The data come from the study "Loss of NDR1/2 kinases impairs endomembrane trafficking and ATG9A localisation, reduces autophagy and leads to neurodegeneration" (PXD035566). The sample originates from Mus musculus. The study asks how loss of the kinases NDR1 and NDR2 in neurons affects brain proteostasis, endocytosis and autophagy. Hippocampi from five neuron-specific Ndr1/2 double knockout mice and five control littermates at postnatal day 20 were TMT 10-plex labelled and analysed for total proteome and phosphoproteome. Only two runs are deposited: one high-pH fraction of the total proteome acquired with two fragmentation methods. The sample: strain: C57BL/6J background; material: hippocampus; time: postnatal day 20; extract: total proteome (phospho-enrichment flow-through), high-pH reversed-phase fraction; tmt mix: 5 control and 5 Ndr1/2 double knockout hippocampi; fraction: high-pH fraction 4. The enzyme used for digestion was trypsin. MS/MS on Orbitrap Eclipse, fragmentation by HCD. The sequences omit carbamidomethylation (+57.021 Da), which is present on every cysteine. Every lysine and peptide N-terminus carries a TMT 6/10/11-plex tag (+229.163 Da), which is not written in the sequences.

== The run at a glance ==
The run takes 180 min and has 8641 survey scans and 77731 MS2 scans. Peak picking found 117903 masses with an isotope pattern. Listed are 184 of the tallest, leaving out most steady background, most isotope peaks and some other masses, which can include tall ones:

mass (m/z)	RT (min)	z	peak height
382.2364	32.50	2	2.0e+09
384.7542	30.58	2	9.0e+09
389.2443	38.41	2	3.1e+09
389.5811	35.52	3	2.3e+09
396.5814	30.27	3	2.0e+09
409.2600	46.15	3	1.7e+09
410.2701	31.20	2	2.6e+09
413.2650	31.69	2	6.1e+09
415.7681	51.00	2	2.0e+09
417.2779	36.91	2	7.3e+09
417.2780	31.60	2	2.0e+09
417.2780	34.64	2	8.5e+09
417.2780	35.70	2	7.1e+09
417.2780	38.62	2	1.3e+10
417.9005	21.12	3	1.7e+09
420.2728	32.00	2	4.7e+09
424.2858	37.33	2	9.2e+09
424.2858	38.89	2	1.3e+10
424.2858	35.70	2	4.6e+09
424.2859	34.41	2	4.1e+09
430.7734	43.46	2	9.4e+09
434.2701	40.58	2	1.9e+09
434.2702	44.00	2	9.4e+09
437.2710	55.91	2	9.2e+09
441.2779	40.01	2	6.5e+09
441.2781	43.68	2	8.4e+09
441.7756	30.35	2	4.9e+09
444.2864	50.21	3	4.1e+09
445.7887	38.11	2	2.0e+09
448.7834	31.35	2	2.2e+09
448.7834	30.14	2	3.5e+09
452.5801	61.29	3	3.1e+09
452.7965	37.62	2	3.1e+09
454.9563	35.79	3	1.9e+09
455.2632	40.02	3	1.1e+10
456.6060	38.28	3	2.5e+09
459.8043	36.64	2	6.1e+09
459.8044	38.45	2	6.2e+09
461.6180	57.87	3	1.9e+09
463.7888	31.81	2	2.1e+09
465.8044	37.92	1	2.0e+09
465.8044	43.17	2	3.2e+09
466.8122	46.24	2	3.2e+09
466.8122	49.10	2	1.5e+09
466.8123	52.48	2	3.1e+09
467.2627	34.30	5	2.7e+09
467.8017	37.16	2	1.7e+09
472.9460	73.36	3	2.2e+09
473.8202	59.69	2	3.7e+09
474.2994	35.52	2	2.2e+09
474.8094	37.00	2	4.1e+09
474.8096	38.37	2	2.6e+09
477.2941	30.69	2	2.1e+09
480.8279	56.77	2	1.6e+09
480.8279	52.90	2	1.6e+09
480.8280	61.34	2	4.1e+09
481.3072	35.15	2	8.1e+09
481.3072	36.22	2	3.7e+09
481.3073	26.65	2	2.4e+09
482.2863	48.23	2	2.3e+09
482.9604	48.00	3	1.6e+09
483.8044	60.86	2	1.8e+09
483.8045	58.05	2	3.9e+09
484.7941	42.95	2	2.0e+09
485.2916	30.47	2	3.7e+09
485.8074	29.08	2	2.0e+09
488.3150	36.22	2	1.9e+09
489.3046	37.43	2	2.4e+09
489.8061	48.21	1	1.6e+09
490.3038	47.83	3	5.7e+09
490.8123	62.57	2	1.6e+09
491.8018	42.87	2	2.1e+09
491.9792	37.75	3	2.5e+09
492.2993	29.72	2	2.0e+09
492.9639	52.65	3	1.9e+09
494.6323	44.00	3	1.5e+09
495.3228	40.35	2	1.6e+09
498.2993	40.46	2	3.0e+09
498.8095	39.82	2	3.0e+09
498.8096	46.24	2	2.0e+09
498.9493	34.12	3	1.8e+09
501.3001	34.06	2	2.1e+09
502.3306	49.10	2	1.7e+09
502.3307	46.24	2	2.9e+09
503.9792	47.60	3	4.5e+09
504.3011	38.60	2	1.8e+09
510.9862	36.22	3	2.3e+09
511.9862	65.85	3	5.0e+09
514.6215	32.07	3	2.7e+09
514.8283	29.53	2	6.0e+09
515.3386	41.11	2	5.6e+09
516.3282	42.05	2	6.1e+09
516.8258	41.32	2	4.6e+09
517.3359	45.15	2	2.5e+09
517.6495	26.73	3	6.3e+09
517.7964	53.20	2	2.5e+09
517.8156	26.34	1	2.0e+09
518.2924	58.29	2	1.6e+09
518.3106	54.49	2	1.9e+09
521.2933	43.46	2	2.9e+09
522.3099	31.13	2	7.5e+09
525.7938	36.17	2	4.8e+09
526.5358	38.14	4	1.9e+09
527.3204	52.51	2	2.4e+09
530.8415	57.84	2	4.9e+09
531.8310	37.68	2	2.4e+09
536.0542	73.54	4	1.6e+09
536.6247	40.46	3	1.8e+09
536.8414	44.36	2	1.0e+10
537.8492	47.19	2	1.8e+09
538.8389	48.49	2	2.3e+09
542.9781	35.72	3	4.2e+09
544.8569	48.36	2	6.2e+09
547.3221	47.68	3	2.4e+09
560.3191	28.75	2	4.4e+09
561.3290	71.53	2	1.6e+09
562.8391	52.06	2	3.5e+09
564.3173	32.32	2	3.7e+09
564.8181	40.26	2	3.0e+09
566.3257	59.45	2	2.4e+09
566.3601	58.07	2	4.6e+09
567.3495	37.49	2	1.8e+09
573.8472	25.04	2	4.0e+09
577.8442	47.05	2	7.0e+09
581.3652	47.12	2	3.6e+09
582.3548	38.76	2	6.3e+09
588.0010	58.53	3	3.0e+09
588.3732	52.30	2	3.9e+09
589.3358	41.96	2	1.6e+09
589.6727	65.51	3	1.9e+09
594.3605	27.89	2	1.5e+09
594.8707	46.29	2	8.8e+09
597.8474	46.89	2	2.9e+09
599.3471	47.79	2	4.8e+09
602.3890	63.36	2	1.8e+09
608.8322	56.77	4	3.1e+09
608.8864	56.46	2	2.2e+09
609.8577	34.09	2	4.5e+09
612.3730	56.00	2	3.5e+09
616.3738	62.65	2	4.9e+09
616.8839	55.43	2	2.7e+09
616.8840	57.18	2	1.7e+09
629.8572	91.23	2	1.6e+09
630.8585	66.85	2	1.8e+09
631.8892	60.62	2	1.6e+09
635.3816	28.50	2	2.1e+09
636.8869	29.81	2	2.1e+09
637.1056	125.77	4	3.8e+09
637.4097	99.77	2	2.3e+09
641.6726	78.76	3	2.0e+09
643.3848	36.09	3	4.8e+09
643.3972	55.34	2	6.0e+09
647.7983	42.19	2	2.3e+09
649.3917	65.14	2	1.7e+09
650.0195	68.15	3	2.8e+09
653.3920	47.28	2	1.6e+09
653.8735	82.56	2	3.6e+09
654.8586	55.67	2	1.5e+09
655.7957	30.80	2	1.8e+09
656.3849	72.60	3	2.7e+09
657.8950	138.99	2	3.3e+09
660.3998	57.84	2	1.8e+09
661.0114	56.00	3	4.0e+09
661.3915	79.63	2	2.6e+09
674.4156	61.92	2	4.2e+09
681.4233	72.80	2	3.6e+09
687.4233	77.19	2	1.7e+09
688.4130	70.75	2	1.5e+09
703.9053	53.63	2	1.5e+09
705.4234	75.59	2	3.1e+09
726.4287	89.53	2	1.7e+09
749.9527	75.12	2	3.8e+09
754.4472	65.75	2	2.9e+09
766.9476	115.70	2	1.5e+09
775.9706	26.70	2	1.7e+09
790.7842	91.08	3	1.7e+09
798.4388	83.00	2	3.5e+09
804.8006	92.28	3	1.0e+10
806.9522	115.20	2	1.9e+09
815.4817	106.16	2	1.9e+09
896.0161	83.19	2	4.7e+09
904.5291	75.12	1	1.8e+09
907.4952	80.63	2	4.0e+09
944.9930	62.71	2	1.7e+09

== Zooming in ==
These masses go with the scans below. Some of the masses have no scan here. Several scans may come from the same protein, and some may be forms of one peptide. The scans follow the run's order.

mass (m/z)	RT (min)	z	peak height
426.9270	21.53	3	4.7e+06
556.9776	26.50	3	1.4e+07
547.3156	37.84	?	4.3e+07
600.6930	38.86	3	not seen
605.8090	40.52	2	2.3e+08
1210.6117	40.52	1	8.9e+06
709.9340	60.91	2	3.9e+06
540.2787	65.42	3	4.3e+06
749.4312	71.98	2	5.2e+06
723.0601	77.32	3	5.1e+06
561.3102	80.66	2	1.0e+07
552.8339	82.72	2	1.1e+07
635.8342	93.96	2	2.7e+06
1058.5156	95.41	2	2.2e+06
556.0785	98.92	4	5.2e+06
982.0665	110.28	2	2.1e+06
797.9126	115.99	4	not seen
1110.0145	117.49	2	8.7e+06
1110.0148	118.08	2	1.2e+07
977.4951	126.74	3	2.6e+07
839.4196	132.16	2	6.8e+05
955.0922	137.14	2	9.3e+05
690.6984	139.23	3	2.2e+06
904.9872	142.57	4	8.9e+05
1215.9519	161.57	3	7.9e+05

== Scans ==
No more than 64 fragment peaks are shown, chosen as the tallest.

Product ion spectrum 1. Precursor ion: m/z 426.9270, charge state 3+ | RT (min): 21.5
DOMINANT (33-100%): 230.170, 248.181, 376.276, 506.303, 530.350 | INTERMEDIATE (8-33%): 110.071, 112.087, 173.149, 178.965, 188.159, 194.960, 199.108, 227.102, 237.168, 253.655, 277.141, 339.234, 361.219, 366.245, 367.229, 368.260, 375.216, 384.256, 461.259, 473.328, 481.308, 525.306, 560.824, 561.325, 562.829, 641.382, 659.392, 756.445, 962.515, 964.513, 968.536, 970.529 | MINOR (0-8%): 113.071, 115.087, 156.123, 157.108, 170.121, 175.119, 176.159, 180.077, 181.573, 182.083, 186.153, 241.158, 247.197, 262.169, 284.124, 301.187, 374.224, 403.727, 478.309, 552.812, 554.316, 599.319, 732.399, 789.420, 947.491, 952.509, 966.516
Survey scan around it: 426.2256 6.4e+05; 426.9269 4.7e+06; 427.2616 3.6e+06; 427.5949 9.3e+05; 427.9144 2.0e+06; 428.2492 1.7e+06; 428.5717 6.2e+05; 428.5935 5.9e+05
Ion assignments: [(376.276, "y1 +K"), (473.328, "y2 +P"), (237.168, "y2++"), (530.350, "y3 +G"), (659.392, "y4 +E"), (756.445, "y5 +P"), (367.229, "b1 +H"), (262.169, "b2++ +R"), (375.216, "b4++ +PE"), (403.727, "b5++ +G"), (641.382, "y4-H2O"), (506.303, "b2-NH3"), (253.655, "b2-NH3++"), (732.399, "b4-NH3"), (789.420, "b5-NH3"), (339.234, "a1"), (284.124, "internal-PEG"), (110.071, "immonium H"), (112.087, "immonium R-NH3"), (230.170, "whole tag")]
Rank 1: HRPEGPK - 99%

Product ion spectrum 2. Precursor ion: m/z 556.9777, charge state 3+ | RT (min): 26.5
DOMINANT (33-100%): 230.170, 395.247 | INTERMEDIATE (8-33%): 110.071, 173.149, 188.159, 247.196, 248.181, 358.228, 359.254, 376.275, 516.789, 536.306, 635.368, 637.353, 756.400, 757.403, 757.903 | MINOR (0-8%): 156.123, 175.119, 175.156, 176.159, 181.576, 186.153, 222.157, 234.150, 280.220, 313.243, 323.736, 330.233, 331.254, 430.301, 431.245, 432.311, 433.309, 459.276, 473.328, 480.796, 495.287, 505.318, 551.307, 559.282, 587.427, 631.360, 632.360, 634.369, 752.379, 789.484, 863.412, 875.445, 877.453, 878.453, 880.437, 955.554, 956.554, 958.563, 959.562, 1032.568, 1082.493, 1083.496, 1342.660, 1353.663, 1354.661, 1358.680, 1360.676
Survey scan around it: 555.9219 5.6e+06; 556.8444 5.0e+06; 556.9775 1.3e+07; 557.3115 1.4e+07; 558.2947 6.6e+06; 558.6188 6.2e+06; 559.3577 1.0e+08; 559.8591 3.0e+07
Ion assignments: [(376.275, "y1 +K"), (536.306, "y2 +C"), (637.353, "y3 +T"), (752.379, "y4 +D"), (880.437, "y5 +Q"), (1082.493, "y7 +SD"), (587.427, "b1 +K"), (789.484, "b3 +SD"), (395.247, "b3++"), (459.276, "b4++ +Q"), (1032.568, "b5 +D"), (516.789, "b5++"), (863.412, "y5-NH3"), (551.307, "parent-NH3+++"), (230.170, "whole tag"), (1083.496, "y7 M+1")]
Rank 1: KSDQDTCK - 99%

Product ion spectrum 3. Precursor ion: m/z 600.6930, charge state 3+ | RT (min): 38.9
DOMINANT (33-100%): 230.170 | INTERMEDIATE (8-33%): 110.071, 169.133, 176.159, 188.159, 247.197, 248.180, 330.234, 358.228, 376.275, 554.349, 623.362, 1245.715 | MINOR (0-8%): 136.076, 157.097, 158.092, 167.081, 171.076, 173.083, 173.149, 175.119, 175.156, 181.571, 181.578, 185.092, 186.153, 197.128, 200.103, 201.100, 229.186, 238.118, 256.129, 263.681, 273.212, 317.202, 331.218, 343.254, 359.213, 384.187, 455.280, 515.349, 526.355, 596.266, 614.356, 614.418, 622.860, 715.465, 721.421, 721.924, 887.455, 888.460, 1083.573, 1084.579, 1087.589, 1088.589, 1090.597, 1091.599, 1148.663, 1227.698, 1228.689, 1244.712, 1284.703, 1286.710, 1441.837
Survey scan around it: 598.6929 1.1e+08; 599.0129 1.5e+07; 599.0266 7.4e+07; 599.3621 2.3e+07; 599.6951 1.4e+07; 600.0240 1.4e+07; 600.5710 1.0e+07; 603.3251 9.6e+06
Ion assignments: [(376.275, "y1 +K"), (1244.712, "y9"), (622.860, "y9++"), (358.228, "b1 +Q"), (455.280, "b2 +P"), (554.349, "b3 +V"), (515.349, "y2-NH3"), (614.418, "y3-NH3"), (715.465, "y4-NH3"), (1227.698, "y9-NH3"), (330.234, "a1"), (526.355, "a3"), (238.118, "internal-PSA-H2O"), (256.129, "internal-PSA"), (384.187, "internal-PSAQ"), (230.170, "whole tag"), (623.362, "y9++ M+1"), (1245.715, "y9 M+1")]
Rank 1: QPVPSAQETVRK selected as M+2 - 55%

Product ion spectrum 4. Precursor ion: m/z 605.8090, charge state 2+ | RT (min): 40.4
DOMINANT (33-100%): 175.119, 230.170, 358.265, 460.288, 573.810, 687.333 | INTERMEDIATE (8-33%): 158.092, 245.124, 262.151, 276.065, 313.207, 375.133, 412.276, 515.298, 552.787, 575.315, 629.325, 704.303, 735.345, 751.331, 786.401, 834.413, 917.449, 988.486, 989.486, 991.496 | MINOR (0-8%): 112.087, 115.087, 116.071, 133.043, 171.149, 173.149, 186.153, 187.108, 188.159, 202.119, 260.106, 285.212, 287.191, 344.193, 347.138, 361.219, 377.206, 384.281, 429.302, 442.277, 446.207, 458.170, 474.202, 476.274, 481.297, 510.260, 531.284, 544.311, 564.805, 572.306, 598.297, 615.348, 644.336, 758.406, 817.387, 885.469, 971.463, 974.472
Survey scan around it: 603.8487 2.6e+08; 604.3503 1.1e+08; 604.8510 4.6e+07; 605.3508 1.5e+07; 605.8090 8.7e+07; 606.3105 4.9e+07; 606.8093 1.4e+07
Ion assignments: [(175.119, "y1 +R"), (262.151, "y2 +S"), (361.219, "y3 +V"), (460.288, "y4 +V"), (575.315, "y5 +D"), (735.345, "y6 +C"), (834.413, "y7 +V"), (377.206, "b1 +M(+15.99)"), (476.274, "b2 +V"), (751.331, "b4 +CD"), (158.092, "y1-NH3"), (245.124, "y2-NH3"), (344.193, "y3-NH3"), (442.277, "y4-H2O"), (817.387, "y7-NH3"), (412.276, "b2-CH4SO"), (572.306, "b3-CH4SO"), (687.333, "b4-CH4SO"), (786.401, "b5-CH4SO"), (885.469, "b6-CH4SO"), (573.810, "parent-CH4SO++"), (375.133, "internal-VCD"), (474.202, "internal-VCDV"), (112.087, "immonium R-NH3"), (133.043, "immonium C(cam)"), (230.170, "whole tag")]
Rank 1: M(+15.99)VCDVVSR - 99%

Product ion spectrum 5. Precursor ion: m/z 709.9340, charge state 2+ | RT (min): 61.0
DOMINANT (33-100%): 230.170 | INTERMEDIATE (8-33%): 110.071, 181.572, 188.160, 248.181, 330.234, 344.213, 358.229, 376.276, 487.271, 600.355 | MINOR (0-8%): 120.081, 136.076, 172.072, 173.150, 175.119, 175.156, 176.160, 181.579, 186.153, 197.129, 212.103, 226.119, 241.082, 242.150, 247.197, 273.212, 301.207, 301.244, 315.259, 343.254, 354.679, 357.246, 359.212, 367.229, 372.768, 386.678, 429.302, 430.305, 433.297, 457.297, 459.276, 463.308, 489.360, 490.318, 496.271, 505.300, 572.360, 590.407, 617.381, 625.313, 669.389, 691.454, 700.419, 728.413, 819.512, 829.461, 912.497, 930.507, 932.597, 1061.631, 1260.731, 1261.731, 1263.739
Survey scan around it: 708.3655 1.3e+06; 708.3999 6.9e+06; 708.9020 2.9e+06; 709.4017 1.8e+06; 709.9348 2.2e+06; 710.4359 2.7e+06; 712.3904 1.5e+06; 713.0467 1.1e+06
Ion assignments: [(376.276, "y1 +K"), (489.360, "y2 +L"), (590.407, "y3 +T"), (691.454, "y4 +T"), (819.512, "y5 +Q"), (932.597, "y6 +L"), (1061.631, "y7 +E"), (358.229, "b1 +Q"), (487.271, "b2 +E"), (600.355, "b3 +L"), (728.413, "b4 +Q"), (829.461, "b5 +T"), (930.507, "b6 +T"), (912.497, "b6-H2O"), (330.234, "a1"), (459.276, "a2"), (572.360, "a3"), (700.419, "a4"), (230.170, "whole tag")]
Rank 1: QELQTTLK - 99%

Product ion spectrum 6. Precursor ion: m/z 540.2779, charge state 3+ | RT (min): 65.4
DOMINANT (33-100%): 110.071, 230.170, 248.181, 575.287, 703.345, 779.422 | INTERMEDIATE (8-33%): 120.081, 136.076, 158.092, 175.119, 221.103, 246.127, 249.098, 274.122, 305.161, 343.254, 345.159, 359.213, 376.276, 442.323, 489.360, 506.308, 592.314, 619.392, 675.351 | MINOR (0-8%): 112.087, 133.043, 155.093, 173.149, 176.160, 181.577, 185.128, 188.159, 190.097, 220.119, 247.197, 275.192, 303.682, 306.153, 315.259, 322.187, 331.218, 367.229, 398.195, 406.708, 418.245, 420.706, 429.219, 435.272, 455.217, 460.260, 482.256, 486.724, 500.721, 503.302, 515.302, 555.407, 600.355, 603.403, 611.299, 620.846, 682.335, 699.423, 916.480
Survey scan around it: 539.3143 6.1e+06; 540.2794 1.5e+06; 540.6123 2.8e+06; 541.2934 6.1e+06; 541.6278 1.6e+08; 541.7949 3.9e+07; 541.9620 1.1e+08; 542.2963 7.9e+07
Ion assignments: [(175.119, "y1 +R"), (322.187, "y2 +F"), (435.272, "y3 +L"), (506.308, "y4 +A"), (619.392, "y5 +L"), (779.422, "y6 +C"), (916.480, "y7 +H"), (359.213, "b1 +E"), (460.260, "b2 +T"), (575.287, "b3 +D"), (703.345, "b4 +Q"), (420.706, "b5++ +H"), (500.721, "b6++ +C"), (158.092, "y1-NH3"), (305.161, "y2-NH3"), (418.245, "y3-NH3"), (331.218, "a1"), (675.351, "a4"), (185.128, "internal-LA"), (246.127, "internal-CL-CO"), (274.122, "internal-CL"), (345.159, "internal-CLA"), (110.071, "immonium H"), (112.087, "immonium R-NH3"), (120.081, "immonium F"), (133.043, "immonium C(cam)"), (230.170, "whole tag")]
Rank 1: ETDQHCLALFR - 99%

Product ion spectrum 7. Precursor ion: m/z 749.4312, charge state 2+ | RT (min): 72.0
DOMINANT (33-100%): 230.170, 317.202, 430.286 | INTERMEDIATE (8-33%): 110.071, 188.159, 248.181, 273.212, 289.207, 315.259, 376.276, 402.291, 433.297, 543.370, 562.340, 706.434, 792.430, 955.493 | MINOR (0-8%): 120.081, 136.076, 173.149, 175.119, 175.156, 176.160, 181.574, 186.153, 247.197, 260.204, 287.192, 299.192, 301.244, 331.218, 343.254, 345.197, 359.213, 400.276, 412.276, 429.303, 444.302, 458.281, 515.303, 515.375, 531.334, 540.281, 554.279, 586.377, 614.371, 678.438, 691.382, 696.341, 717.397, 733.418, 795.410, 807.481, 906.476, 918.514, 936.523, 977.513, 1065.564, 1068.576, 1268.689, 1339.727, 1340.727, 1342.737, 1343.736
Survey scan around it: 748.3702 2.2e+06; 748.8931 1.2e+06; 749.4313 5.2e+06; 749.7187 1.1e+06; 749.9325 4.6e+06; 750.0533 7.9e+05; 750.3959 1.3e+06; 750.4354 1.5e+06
Ion assignments: [(376.276, "y1 +K"), (433.297, "y2 +G"), (562.340, "y3 +E"), (691.382, "y4 +E"), (792.430, "y5 +T"), (955.493, "y6 +Y"), (1068.576, "y7 +I"), (317.202, "b1 +S"), (430.286, "b2 +L"), (543.370, "b3 +I"), (706.434, "b4 +Y"), (807.481, "b5 +T"), (936.523, "b6 +E"), (1065.564, "b7 +E"), (412.276, "b2-H2O"), (918.514, "b6-H2O"), (289.207, "a1"), (402.291, "a2"), (515.375, "a3"), (678.438, "a4"), (136.076, "immonium Y"), (230.170, "whole tag")]
Rank 1: SLIYTEEGK - 99%

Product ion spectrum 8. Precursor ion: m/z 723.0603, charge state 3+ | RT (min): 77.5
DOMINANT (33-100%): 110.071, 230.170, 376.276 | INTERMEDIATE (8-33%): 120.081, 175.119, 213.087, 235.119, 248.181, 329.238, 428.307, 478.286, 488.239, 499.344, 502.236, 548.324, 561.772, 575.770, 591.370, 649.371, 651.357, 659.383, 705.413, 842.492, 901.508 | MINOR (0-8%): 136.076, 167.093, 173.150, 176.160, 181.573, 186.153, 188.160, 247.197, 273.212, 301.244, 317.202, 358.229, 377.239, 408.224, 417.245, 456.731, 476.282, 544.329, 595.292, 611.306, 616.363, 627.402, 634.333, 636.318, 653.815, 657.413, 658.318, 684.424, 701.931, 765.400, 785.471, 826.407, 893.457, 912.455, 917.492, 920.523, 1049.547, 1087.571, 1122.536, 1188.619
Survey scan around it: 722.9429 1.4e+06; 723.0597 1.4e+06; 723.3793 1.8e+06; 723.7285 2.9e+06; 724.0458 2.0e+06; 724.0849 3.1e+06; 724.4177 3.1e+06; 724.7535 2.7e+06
Ion assignments: [(175.119, "y1 +R"), (659.383, "y7"), (901.508, "y9 +LE"), (1087.571, "y11 +AD"), (1188.619, "y12 +T"), (329.238, "b1 +V"), (428.307, "b2 +V"), (499.344, "b3 +A"), (627.402, "b4 +Q"), (684.424, "b5 +G"), (785.471, "b6 +T"), (842.492, "b7 +G"), (826.407, "y17-NH3++"), (301.244, "a1"), (110.071, "immonium H"), (230.170, "whole tag")]
Rank 1: VVAQGTGHTADLEAALGTAR - 99%

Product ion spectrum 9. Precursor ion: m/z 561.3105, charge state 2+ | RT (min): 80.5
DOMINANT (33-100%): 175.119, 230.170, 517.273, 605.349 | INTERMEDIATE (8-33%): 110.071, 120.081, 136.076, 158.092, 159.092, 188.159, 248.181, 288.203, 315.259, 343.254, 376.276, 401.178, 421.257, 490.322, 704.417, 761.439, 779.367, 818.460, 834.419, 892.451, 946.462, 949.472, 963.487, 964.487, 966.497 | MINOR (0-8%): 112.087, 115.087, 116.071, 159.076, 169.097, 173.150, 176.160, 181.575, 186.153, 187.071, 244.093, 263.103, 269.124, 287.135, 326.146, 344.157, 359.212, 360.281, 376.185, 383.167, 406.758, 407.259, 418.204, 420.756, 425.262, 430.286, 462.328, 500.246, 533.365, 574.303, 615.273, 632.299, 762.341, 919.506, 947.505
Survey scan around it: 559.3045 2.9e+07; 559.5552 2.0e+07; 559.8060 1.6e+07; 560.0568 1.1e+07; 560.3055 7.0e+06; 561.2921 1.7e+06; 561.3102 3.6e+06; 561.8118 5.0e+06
Ion assignments: [(175.119, "y1 +R"), (418.204, "y4 +GGQ(+0.98)"), (517.273, "y5 +V"), (632.299, "y6 +D"), (779.367, "y7 +F"), (343.254, "b1 +L"), (490.322, "b2 +F"), (605.349, "b3 +D"), (704.417, "b4 +V"), (761.439, "b5 +G"), (818.460, "b6 +G"), (947.505, "b7 +Q(+0.98)"), (158.092, "y1-NH3"), (287.135, "y2-NH3"), (344.157, "y3-NH3"), (401.178, "y4-NH3"), (500.246, "y5-NH3"), (615.273, "y6-NH3"), (762.341, "y7-NH3"), (315.259, "a1"), (462.328, "a2"), (919.506, "a7"), (159.076, "internal-GQ(+0.98)-CO"), (187.071, "internal-GQ(+0.98)"), (244.093, "internal-GGQ(+0.98)"), (263.103, "internal-FD"), (112.087, "immonium R-NH3"), (120.081, "immonium F"), (230.170, "whole tag")]
Rank 1: LFDVGGQ(+0.98)R - 99%

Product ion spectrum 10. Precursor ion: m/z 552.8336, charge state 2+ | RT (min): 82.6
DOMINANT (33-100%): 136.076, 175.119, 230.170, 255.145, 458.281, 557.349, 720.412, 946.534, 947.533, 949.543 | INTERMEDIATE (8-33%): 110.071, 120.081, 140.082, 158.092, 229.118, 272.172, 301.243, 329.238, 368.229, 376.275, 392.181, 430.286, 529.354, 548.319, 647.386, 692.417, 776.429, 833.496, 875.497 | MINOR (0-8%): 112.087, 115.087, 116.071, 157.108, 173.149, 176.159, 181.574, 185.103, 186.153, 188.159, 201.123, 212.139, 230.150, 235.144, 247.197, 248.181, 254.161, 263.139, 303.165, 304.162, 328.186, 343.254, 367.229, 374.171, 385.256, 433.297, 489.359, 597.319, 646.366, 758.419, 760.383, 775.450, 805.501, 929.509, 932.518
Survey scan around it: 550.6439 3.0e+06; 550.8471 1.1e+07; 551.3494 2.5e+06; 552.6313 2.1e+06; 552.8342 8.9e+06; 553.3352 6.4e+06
Ion assignments: [(175.119, "y1 +R"), (272.172, "y2 +P"), (385.256, "y3 +L"), (548.319, "y4 +Y"), (647.386, "y5 +V"), (776.429, "y6 +E"), (329.238, "b1 +V"), (458.281, "b2 +E"), (557.349, "b3 +V"), (720.412, "b4 +Y"), (833.496, "b5 +L"), (157.108, "y1-H2O"), (158.092, "y1-NH3"), (254.161, "y2-H2O"), (255.145, "y2-NH3"), (368.229, "y3-NH3"), (758.419, "y6-H2O"), (301.243, "a1"), (430.286, "a2"), (529.354, "a3"), (692.417, "a4"), (805.501, "a5"), (201.123, "internal-EV-CO"), (229.118, "internal-EV"), (235.144, "internal-VY-CO"), (263.139, "internal-VY"), (374.171, "internal-EVY-H2O"), (392.181, "internal-EVY"), (112.087, "immonium R-NH3"), (136.076, "immonium Y"), (230.170, "whole tag")]
Rank 1: VEVYLPR - 99%

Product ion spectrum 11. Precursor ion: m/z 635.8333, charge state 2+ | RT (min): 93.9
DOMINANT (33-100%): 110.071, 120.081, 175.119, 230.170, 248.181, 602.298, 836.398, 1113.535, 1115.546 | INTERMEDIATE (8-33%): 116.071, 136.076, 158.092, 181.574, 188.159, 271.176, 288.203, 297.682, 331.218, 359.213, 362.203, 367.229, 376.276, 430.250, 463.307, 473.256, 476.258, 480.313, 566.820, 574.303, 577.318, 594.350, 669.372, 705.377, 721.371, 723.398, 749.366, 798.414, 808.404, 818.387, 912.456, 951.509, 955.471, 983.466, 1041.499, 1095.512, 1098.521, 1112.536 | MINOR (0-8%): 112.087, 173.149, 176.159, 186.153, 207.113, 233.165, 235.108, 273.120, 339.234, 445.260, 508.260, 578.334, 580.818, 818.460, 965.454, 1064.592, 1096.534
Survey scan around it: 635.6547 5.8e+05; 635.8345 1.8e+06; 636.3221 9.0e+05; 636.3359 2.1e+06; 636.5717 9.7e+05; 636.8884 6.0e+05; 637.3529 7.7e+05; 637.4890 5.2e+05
Ion assignments: [(175.119, "y1 +R"), (288.203, "y2 +L"), (669.372, "y5 +FSF"), (798.414, "y6 +E"), (473.256, "b3 +GGE"), (602.298, "b4 +E"), (749.366, "b5 +F"), (836.398, "b6 +S"), (983.466, "b7 +F"), (158.092, "y1-NH3"), (271.176, "y2-NH3"), (818.387, "b6-H2O"), (965.454, "b7-H2O"), (445.260, "a3"), (574.303, "a4"), (721.371, "a5"), (808.404, "a6"), (955.471, "a7"), (112.087, "immonium R-NH3"), (120.081, "immonium F"), (230.170, "whole tag")]
Rank 1: GGEEFSFLR - 99%

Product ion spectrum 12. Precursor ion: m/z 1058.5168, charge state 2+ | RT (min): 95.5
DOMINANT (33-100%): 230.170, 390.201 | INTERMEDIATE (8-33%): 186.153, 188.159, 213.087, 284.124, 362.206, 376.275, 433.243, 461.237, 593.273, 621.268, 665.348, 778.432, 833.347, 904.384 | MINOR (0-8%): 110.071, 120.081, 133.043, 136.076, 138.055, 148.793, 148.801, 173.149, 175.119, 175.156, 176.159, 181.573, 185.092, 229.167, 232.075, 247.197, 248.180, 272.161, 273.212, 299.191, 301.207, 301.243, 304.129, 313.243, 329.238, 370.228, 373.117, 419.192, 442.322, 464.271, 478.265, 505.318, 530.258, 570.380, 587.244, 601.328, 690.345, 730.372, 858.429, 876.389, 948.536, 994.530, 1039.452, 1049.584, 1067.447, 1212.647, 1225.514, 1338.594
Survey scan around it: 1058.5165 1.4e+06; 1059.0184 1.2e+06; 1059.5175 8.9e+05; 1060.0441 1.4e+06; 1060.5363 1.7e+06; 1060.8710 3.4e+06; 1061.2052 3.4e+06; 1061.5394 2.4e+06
Ion assignments: [(376.275, "y1 +K"), (505.318, "y2 +E"), (665.348, "y3 +C"), (778.432, "y4 +L"), (948.536, "y6 +GI"), (1049.584, "y7 +T"), (1212.647, "y8 +Y"), (390.201, "b1 +C"), (461.237, "b2 +A"), (621.268, "b3 +C"), (833.347, "b5 +PD"), (904.384, "b6 +A"), (1067.447, "b7 +Y"), (1225.514, "b9 +TG"), (1338.594, "b10 +I"), (362.206, "a1"), (433.243, "a2"), (593.273, "a3"), (876.389, "a6"), (1039.452, "a7"), (185.092, "internal-PD-CO"), (213.087, "internal-PD"), (232.075, "internal-AC"), (272.161, "internal-TGI"), (284.124, "internal-PDA"), (373.117, "internal-CPD"), (133.043, "immonium C(cam)"), (136.076, "immonium Y"), (230.170, "whole tag")]
Rank 1: CACPDAYTGILCEK - 99%

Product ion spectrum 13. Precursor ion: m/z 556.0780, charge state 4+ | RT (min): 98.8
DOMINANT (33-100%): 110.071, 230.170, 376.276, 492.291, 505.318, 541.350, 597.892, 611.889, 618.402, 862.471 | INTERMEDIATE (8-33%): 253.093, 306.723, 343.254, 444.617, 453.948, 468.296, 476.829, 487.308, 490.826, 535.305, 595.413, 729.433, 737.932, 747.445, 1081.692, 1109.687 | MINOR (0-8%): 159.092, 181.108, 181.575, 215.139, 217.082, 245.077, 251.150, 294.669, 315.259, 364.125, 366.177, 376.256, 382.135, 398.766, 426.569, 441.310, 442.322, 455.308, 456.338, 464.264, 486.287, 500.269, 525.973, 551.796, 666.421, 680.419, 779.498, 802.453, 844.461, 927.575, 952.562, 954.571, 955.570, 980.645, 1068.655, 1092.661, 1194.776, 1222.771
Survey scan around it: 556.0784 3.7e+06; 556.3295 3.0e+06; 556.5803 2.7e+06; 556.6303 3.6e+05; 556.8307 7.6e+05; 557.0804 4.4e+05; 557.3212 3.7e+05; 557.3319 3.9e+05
Ion assignments: [(376.276, "y1 +K"), (505.318, "y2 +E"), (618.402, "y3 +L"), (747.445, "y4 +E"), (862.471, "y5 +D"), (500.269, "y6++ +H"), (343.254, "b1 +L"), (456.338, "b2 +L"), (306.723, "b3++ +R"), (398.766, "b5++ +PS"), (455.308, "b6++ +L"), (980.645, "b7 +A"), (490.826, "b7++"), (1109.687, "b8 +E"), (1222.771, "b9 +L"), (611.889, "b9++"), (680.419, "b10++ +H"), (453.948, "b10+++"), (737.932, "b11++ +D"), (492.291, "b11+++"), (802.453, "b12++ +E"), (535.305, "b12+++"), (487.308, "y2-H2O"), (729.433, "y4-H2O"), (844.461, "y5-H2O"), (595.413, "b3-NH3"), (779.498, "b5-NH3"), (1092.661, "b8-NH3"), (315.259, "a1"), (1081.692, "a8"), (1194.776, "a9"), (217.082, "internal-DE-CO"), (245.077, "internal-DE"), (251.150, "internal-LH"), (253.093, "internal-HD"), (364.125, "internal-HDE-H2O"), (366.177, "internal-LHD"), (382.135, "internal-HDE"), (110.071, "immonium H"), (230.170, "whole tag")]
Rank 1: LLRPSLAELHDELEK - 99%

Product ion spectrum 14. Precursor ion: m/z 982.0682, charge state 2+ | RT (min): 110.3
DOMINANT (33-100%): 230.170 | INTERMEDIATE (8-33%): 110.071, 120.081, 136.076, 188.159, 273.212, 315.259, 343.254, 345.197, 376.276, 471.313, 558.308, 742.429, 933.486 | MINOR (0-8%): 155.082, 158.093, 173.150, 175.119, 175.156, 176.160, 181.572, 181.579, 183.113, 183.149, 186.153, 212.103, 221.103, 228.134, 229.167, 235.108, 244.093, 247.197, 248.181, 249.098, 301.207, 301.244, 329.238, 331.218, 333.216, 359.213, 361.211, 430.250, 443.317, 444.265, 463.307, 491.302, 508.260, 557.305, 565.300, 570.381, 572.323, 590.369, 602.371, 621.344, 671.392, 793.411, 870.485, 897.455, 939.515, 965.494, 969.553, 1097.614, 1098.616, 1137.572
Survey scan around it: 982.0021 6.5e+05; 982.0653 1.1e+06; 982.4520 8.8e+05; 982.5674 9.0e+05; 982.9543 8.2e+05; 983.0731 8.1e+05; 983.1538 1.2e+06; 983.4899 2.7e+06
Ion assignments: [(376.276, "y1 +K"), (491.302, "y2 +D"), (590.369, "y3 +V"), (343.254, "b1 +L"), (471.313, "b2 +Q"), (570.381, "b3 +V"), (742.429, "b5 +GD"), (870.485, "b6 +Q"), (969.553, "b7 +V"), (1097.614, "b8 +Q"), (315.259, "a1"), (443.317, "a2"), (136.076, "immonium Y"), (230.170, "whole tag"), (1098.616, "b8 M+1")]
Rank 1: LQVGDQVQLYVDK - 99%

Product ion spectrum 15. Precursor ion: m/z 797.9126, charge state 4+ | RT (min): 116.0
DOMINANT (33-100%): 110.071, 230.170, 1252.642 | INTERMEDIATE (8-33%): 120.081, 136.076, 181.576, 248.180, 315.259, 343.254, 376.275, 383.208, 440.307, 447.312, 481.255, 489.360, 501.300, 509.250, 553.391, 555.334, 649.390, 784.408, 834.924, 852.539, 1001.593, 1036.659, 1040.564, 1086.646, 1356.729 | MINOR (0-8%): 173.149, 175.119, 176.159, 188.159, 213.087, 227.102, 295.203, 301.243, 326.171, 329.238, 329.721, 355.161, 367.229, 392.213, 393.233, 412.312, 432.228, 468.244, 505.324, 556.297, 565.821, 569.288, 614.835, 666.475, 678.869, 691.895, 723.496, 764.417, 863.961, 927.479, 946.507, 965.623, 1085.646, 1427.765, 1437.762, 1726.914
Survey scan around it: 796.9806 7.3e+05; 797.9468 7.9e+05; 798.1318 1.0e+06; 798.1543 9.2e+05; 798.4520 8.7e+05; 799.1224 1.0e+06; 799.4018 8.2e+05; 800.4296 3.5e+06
Ion assignments: [(175.119, "y1 +R"), (329.721, "y5++"), (614.835, "y10++"), (1356.729, "y11 +Q"), (678.869, "y11++"), (393.233, "b1 +Y"), (556.297, "b2 +Y"), (784.408, "b4 +LD"), (834.924, "b13++"), (136.076, "immonium Y"), (230.170, "whole tag")]
Rank 1: YYLDSLDRIGAGDYQPTEQDILRTR selected as M+1 - 90%

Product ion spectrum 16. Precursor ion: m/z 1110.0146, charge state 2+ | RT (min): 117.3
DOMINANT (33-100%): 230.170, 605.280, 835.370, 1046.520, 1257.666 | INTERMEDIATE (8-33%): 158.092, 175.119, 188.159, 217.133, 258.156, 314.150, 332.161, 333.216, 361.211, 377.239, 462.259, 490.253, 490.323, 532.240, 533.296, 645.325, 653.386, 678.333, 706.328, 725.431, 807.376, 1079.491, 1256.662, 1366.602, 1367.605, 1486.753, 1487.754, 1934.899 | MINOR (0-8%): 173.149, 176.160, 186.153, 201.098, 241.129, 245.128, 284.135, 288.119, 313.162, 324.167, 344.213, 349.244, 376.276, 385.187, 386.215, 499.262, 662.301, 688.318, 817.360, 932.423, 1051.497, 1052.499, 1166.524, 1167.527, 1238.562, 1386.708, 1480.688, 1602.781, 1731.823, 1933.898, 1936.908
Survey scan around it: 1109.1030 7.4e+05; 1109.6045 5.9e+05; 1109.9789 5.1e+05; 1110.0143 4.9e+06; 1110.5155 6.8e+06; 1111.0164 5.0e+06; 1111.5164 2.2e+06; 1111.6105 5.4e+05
Ion assignments: [(175.119, "y1 +R"), (361.211, "b1 +M"), (490.253, "b2 +E"), (605.280, "b3 +D"), (706.328, "b4 +T"), (835.370, "b5 +E"), (932.423, "b6 +P"), (1079.491, "b7 +F"), (1166.524, "b8 +S"), (1366.602, "b10 +AE"), (158.092, "y1-NH3"), (258.156, "y2-CH4SO"), (688.318, "b4-H2O"), (817.360, "b5-H2O"), (333.216, "a1"), (462.259, "a2"), (678.333, "a4"), (807.376, "a5"), (1051.497, "a7"), (288.119, "internal-SAE"), (314.150, "internal-PFS-H2O"), (332.161, "internal-PFS"), (532.240, "internal-PFSAE"), (645.325, "internal-PFSAEL"), (230.170, "whole tag"), (1052.499, "a7 M+1"), (1167.527, "b8 M+1"), (1367.605, "b10 M+1")]
Rank 1: MEDTEPFSAELLSAM(+15.99)M(+15.99)R - 99%

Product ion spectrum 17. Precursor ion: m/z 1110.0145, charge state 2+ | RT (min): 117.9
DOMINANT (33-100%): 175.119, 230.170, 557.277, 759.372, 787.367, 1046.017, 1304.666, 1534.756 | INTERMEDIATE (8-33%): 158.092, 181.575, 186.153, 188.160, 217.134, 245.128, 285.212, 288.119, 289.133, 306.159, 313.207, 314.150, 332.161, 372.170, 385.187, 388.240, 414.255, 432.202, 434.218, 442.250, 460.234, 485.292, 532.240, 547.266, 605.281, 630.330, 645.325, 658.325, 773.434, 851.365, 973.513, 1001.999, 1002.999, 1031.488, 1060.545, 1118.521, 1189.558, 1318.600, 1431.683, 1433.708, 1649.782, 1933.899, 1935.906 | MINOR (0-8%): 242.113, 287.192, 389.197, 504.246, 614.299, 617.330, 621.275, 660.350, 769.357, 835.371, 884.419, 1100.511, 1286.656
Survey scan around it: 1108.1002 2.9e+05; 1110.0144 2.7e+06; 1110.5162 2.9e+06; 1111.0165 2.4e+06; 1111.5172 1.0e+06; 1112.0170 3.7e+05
Ion assignments: [(175.119, "y1 +R"), (306.159, "y2 +M"), (621.275, "b3 +M(+15.99)ED"), (851.365, "b5 +TE"), (158.092, "y1-NH3"), (289.133, "y2-NH3"), (389.197, "y3-CH4SO"), (460.234, "y4-CH4SO"), (547.266, "y5-CH4SO"), (660.350, "y6-CH4SO"), (773.434, "y7-CH4SO"), (973.513, "y9-CH4SO"), (1060.545, "y10-CH4SO"), (1304.666, "y12-CH4SO"), (1433.708, "y13-CH4SO"), (1534.756, "y14-CH4SO"), (1649.782, "y15-CH4SO"), (442.250, "b2-CH4SO"), (557.277, "b3-CH4SO"), (658.325, "b4-CH4SO"), (787.367, "b5-CH4SO"), (884.419, "b6-CH4SO"), (1031.488, "b7-CH4SO"), (1118.521, "b8-CH4SO"), (1189.558, "b9-CH4SO"), (1318.600, "b10-CH4SO"), (1431.683, "b11-CH4SO"), (230.170, "whole tag")]
Rank 1: M(+15.99)EDTEPFSAELLSAM(+15.99)MR - 90%

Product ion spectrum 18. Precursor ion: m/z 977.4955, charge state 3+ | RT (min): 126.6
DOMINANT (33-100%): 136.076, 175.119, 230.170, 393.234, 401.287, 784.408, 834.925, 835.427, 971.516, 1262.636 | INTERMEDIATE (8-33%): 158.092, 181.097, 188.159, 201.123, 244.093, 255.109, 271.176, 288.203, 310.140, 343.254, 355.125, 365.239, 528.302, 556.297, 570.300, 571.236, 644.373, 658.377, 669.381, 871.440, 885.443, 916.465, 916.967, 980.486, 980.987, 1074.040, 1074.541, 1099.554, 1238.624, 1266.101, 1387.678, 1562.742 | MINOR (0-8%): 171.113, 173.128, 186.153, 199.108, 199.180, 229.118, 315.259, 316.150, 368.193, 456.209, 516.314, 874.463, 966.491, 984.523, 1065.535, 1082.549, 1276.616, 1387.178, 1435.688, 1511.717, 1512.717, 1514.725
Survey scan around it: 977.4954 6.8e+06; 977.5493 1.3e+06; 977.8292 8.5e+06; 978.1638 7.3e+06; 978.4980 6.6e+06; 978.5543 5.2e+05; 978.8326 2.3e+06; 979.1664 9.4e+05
Ion assignments: [(175.119, "y1 +R"), (288.203, "y2 +L"), (401.287, "y3 +I"), (516.314, "y4 +D"), (644.373, "y5 +Q"), (874.463, "y7 +TE"), (971.516, "y8 +P"), (1262.636, "y10 +YQ"), (1562.742, "y14"), (1074.040, "y19++"), (393.234, "b1 +Y"), (556.297, "b2 +Y"), (669.381, "b3 +L"), (784.408, "b4 +D"), (871.440, "b5 +S"), (984.523, "b6 +L"), (1099.554, "b7 +D"), (834.925, "b13++"), (916.465, "b14++ +Y"), (980.486, "b15++ +Q"), (158.092, "y1-NH3"), (271.176, "y2-NH3"), (1082.549, "y9-NH3"), (1065.535, "y19-NH3++"), (1238.624, "b8-NH3"), (365.239, "a1"), (528.302, "a2"), (171.113, "internal-IG"), (173.128, "internal-SL-CO"), (181.097, "internal-PT-H2O"), (199.108, "internal-PT"), (201.123, "internal-SL"), (229.118, "internal-LD"), (244.093, "internal-QD"), (316.150, "internal-LDS"), (456.209, "internal-QPTE"), (571.236, "internal-PTEQD"), (136.076, "immonium Y"), (230.170, "whole tag"), (835.427, "b13++ M+1"), (916.967, "b14++ M+1"), (980.987, "b15++ M+1"), (1074.541, "y19++ M+1")]
Rank 1: YYLDSLDRIGAGDYQPTEQDILR - 99%

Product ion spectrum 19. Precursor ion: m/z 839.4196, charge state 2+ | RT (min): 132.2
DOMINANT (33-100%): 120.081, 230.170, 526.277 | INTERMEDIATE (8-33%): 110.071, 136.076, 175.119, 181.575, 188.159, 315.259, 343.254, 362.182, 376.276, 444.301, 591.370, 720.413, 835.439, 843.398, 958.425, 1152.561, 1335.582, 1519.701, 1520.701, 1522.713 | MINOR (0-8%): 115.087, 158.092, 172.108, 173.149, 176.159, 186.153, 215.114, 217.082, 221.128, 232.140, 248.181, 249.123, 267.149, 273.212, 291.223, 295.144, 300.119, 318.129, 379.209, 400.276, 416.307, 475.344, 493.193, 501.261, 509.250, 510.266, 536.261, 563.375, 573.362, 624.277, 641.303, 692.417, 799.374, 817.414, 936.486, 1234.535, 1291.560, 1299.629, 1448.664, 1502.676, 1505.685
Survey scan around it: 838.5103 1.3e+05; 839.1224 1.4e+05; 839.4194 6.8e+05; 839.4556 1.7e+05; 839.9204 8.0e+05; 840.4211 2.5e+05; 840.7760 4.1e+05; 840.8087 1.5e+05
Ion assignments: [(175.119, "y1 +R"), (232.140, "y2 +G"), (379.209, "y3 +F"), (526.277, "y4 +F"), (641.303, "y5 +D"), (843.398, "y7 +TT"), (958.425, "y8 +D"), (1234.535, "y10 +FE"), (1335.582, "y11 +T"), (343.254, "b1 +L"), (444.301, "b2 +T"), (591.370, "b3 +F"), (720.413, "b4 +E"), (835.439, "b5 +D"), (936.486, "b6 +T"), (1152.561, "b8 +TD"), (1299.629, "b9 +F"), (158.092, "y1-NH3"), (215.114, "y2-NH3"), (362.182, "y3-NH3"), (509.250, "y4-NH3"), (624.277, "y5-NH3"), (573.362, "b3-H2O"), (315.259, "a1"), (416.307, "a2"), (563.375, "a3"), (692.417, "a4"), (217.082, "internal-DT"), (221.128, "internal-TF-CO"), (249.123, "internal-TF"), (267.149, "internal-FF-CO"), (295.144, "internal-FF"), (300.119, "internal-DTT-H2O"), (318.129, "internal-DTT"), (493.193, "internal-TFED"), (120.081, "immonium F"), (230.170, "whole tag")]
Rank 1: LTFEDTTDFFGR - 99%

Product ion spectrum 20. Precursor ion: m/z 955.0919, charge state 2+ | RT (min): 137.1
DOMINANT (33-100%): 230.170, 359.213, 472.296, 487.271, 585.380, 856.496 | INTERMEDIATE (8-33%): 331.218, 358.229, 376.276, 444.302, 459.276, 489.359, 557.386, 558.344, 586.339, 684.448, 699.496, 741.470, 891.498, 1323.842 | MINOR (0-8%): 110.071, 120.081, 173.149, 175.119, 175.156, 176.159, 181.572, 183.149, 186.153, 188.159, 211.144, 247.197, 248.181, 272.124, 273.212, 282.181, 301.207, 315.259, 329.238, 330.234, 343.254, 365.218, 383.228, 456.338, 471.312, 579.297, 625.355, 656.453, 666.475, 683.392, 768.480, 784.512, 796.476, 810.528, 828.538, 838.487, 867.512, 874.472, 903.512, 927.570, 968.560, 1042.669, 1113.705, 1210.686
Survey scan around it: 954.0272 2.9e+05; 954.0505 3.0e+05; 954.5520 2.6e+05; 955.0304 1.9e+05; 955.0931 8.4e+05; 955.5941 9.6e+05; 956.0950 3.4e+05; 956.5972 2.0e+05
Ion assignments: [(376.276, "y1 +K"), (489.359, "y2 +L"), (699.496, "y4 +PL"), (828.538, "y5 +E"), (471.312, "y6++ +L"), (1042.669, "y7 +T"), (1113.705, "y8 +A"), (1323.842, "y10 +PL"), (358.229, "b1 +Q"), (487.271, "b2 +E"), (586.339, "b3 +V"), (683.392, "b4 +P"), (796.476, "b5 +L"), (867.512, "b6 +A"), (968.560, "b7 +T"), (1210.686, "b9 +LE"), (810.528, "y5-H2O"), (330.234, "a1"), (459.276, "a2"), (558.344, "a3"), (768.480, "a5"), (282.181, "internal-PLA"), (383.228, "internal-PLAT"), (625.355, "internal-PLATLE"), (230.170, "whole tag")]
Rank 1: QEVPLATLEPLLK - 99%

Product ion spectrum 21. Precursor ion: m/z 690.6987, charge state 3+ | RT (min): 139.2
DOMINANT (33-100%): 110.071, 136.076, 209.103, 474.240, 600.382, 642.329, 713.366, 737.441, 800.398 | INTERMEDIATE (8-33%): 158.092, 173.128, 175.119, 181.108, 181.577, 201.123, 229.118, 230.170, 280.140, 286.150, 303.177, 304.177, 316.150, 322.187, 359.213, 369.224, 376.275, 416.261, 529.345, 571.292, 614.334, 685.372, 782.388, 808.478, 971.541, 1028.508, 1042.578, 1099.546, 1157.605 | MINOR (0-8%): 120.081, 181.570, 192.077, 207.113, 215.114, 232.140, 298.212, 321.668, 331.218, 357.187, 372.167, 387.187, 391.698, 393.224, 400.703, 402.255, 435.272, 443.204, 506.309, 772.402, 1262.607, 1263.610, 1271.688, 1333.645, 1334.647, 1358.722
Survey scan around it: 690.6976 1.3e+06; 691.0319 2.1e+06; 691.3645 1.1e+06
Ion assignments: [(175.119, "y1 +R"), (232.140, "y2 +G"), (303.177, "y3 +A"), (416.261, "y4 +L"), (529.345, "y5 +L"), (600.382, "y6 +A"), (737.441, "y7 +H"), (369.224, "y7++"), (808.478, "y8 +A"), (971.541, "y9 +Y"), (1042.578, "y10 +A"), (1157.605, "y11 +D"), (359.213, "b1 +E"), (474.240, "b2 +D"), (571.292, "b3 +P"), (642.329, "b4 +A"), (713.366, "b5 +A"), (800.398, "b6 +S"), (1028.508, "b8 +LD"), (1099.546, "b9 +A"), (1262.607, "b10 +Y"), (1333.645, "b11 +A"), (158.092, "y1-NH3"), (215.114, "y2-NH3"), (286.150, "y3-NH3"), (782.388, "b6-H2O"), (331.218, "a1"), (614.334, "a4"), (685.372, "a5"), (772.402, "a6"), (173.128, "internal-SL-CO"), (181.108, "internal-AH-CO"), (201.123, "internal-SL"), (209.103, "internal-AH"), (229.118, "internal-LD"), (280.140, "internal-AHA"), (298.212, "internal-ALL"), (316.150, "internal-SLD"), (322.187, "internal-HAL"), (372.167, "internal-YAH"), (387.187, "internal-ASLD"), (393.224, "internal-AHAL"), (435.272, "internal-HALL"), (443.204, "internal-AYAH"), (110.071, "immonium H"), (136.076, "immonium Y"), (230.170, "whole tag"), (1263.610, "b10 M+1"), (1334.647, "b11 M+1")]
Rank 1: EDPAASLDAYAHALLAGR - 99%

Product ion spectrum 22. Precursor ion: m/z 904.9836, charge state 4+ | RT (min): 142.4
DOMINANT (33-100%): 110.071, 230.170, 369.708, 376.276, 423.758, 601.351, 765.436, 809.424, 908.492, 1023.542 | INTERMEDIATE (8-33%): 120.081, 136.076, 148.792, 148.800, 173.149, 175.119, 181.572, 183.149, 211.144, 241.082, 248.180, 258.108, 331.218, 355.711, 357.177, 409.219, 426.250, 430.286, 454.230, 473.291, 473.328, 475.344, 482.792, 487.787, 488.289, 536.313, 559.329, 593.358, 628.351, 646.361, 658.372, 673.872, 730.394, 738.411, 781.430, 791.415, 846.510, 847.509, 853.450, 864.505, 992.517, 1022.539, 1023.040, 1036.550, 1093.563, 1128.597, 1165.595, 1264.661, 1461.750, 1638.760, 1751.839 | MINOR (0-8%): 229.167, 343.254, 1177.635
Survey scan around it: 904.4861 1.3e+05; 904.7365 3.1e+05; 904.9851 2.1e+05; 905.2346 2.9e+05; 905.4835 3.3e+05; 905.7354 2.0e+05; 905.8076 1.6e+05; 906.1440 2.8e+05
Ion assignments: [(175.119, "y1 +R"), (765.436, "y7"), (864.505, "y8 +V"), (331.218, "b1 +T"), (430.286, "b2 +V"), (559.329, "b3 +E"), (646.361, "b4 +S"), (809.424, "b5 +Y"), (908.492, "b6 +V"), (1036.550, "b7 +Q"), (1165.595, "b8 +E"), (1264.661, "b9 +V"), (628.351, "b4-H2O"), (791.415, "b5-H2O"), (781.430, "a5"), (357.177, "internal-VQE"), (601.351, "internal-QDK"), (658.372, "internal-GQDK"), (110.071, "immonium H"), (120.081, "immonium F"), (136.076, "immonium Y"), (230.170, "whole tag")]
Rank 1: TVESYVQEVVGQDKPVFMEEVPLAHTAR - 90%

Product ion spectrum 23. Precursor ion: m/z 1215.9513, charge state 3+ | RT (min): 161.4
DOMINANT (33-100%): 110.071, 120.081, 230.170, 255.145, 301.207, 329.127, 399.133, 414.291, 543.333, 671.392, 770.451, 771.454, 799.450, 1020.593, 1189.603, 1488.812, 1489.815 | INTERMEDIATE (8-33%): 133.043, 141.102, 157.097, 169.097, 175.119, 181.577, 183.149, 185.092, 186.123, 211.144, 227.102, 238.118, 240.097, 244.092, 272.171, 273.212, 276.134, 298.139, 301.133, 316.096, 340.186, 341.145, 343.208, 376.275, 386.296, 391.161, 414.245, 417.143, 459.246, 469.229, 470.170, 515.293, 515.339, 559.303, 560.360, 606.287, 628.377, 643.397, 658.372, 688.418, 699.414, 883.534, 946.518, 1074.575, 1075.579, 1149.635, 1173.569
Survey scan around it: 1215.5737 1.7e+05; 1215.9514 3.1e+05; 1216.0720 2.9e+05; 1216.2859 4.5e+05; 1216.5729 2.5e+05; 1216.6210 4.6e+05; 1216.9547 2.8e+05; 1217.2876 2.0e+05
Ion assignments: [(175.119, "y1 +R"), (272.171, "y2 +P"), (343.208, "y3 +A"), (414.245, "y4 +A"), (515.293, "y5 +T"), (628.377, "y6 +L"), (699.414, "y7 +A"), (770.451, "y8 +A"), (883.534, "y9 +L"), (1020.593, "y10 +H"), (1149.635, "y11 +E"), (1488.812, "y14 +PLE"), (301.207, "b1 +A"), (414.291, "b2 +L"), (543.333, "b3 +E"), (671.392, "b4 +Q"), (799.450, "b5 +Q"), (946.518, "b6 +F"), (1074.575, "b7 +Q"), (1189.603, "b8 +D"), (255.145, "y2-NH3"), (273.212, "a1"), (386.296, "a2"), (515.339, "a3"), (643.397, "a4"), (771.454, "a5"), (141.102, "internal-PA-CO"), (157.097, "internal-PS-CO"), (169.097, "internal-PA"), (183.149, "internal-PL-CO"), (185.092, "internal-PS"), (211.144, "internal-PL"), (244.092, "internal-QD"), (276.134, "internal-QF"), (329.127, "internal-PAC"), (340.186, "internal-PLE"), (391.161, "internal-FQD"), (469.229, "internal-PLEE"), (606.287, "internal-PLEEH"), (110.071, "immonium H"), (120.081, "immonium F"), (133.043, "immonium C(cam)"), (230.170, "whole tag"), (1075.579, "b7 M+1"), (1489.815, "y14 M+1")]
Rank 1: ALEQQFQDILDDPSPACPLEEHLAALTAAPR - 99%

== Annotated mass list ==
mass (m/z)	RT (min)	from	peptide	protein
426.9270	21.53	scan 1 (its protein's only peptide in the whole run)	HRPEGPK	Chrm4 (rests on one peptide)
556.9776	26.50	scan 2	KSDQDTCK	Slc12a2
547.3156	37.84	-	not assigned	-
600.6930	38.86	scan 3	QPVPSAQETVRK selected as M+2 (uncertain)	Cpt1c, if the peptide is right
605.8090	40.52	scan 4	M(+15.99)VCDVVSR	Gnao1
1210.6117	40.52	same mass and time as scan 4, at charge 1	M(+15.99)VCDVVSR	Gnao1
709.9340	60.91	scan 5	QELQTTLK	Aars2
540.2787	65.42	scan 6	ETDQHCLALFR	Cpt1c
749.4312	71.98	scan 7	SLIYTEEGK	Ntng1
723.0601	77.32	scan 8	VVAQGTGHTADLEAALGTAR	Aars2
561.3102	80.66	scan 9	LFDVGGQ(+0.98)R	Gnao1
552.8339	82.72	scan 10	VEVYLPR	Serpini1
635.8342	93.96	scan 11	GGEEFSFLR	Serpini1
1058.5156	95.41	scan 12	CACPDAYTGILCEK	Ntng1
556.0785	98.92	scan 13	LLRPSLAELHDELEK	Slc12a2
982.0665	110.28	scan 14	LQVGDQVQLYVDK	Aars2
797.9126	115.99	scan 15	YYLDSLDRIGAGDYQPTEQDILRTR selected as M+1	Gnao1
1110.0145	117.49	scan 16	MEDTEPFSAELLSAM(+15.99)M(+15.99)R	Gnao1
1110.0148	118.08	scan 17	M(+15.99)EDTEPFSAELLSAM(+15.99)MR	Gnao1
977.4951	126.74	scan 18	YYLDSLDRIGAGDYQPTEQDILR	Gnao1
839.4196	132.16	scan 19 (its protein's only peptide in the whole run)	LTFEDTTDFFGR	Nr2c2ap (rests on one peptide)
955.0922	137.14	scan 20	QEVPLATLEPLLK	Serpini1
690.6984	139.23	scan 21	EDPAASLDAYAHALLAGR	Cpt1c
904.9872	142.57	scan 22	TVESYVQEVVGQDKPVFMEEVPLAHTAR	Aars2
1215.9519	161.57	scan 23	ALEQQFQDILDDPSPACPLEEHLAALTAAPR	Cpt1c

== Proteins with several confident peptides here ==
- Scans 2 and 13: 2 peptides of Solute carrier family 12 member 2 (Slc12a2, P55012). These scans cover residues 231-245 and 952-959 of its 1205 residues.
- Scans 4, 9, 15, 16, 17 and 18: 5 peptides of Guanine nucleotide-binding protein G(o) subunit alpha (Gnao1, P18872). These scans cover residues 106-130, 155-179 and 199-206 of its 354 residues.
- Scans 5, 8, 14 and 22: 4 peptides of Alanine--tRNA ligase, mitochondrial (Aars2, Q14CH7). These scans cover residues 605-617, 674-701, 837-844 and 954-973 of its 980 residues.
- Scans 6, 21 and 23: 3 peptides of Palmitoyl thioesterase CPT1C (Cpt1c, Q8BGD5). These scans cover residues 356-386, 426-443 and 619-629 of its 798 residues. Scan 3 may belong here too.
- Scans 7 and 12: 2 peptides of Netrin-G1 (Ntng1, Q8R4G0). These scans cover residues 35-43 and 486-499 of its 539 residues.
- Scans 10, 11 and 20: 3 peptides of Neuroserpin (Serpini1, O35684). These scans cover residues 83-91, 260-272 and 288-294 of its 410 residues.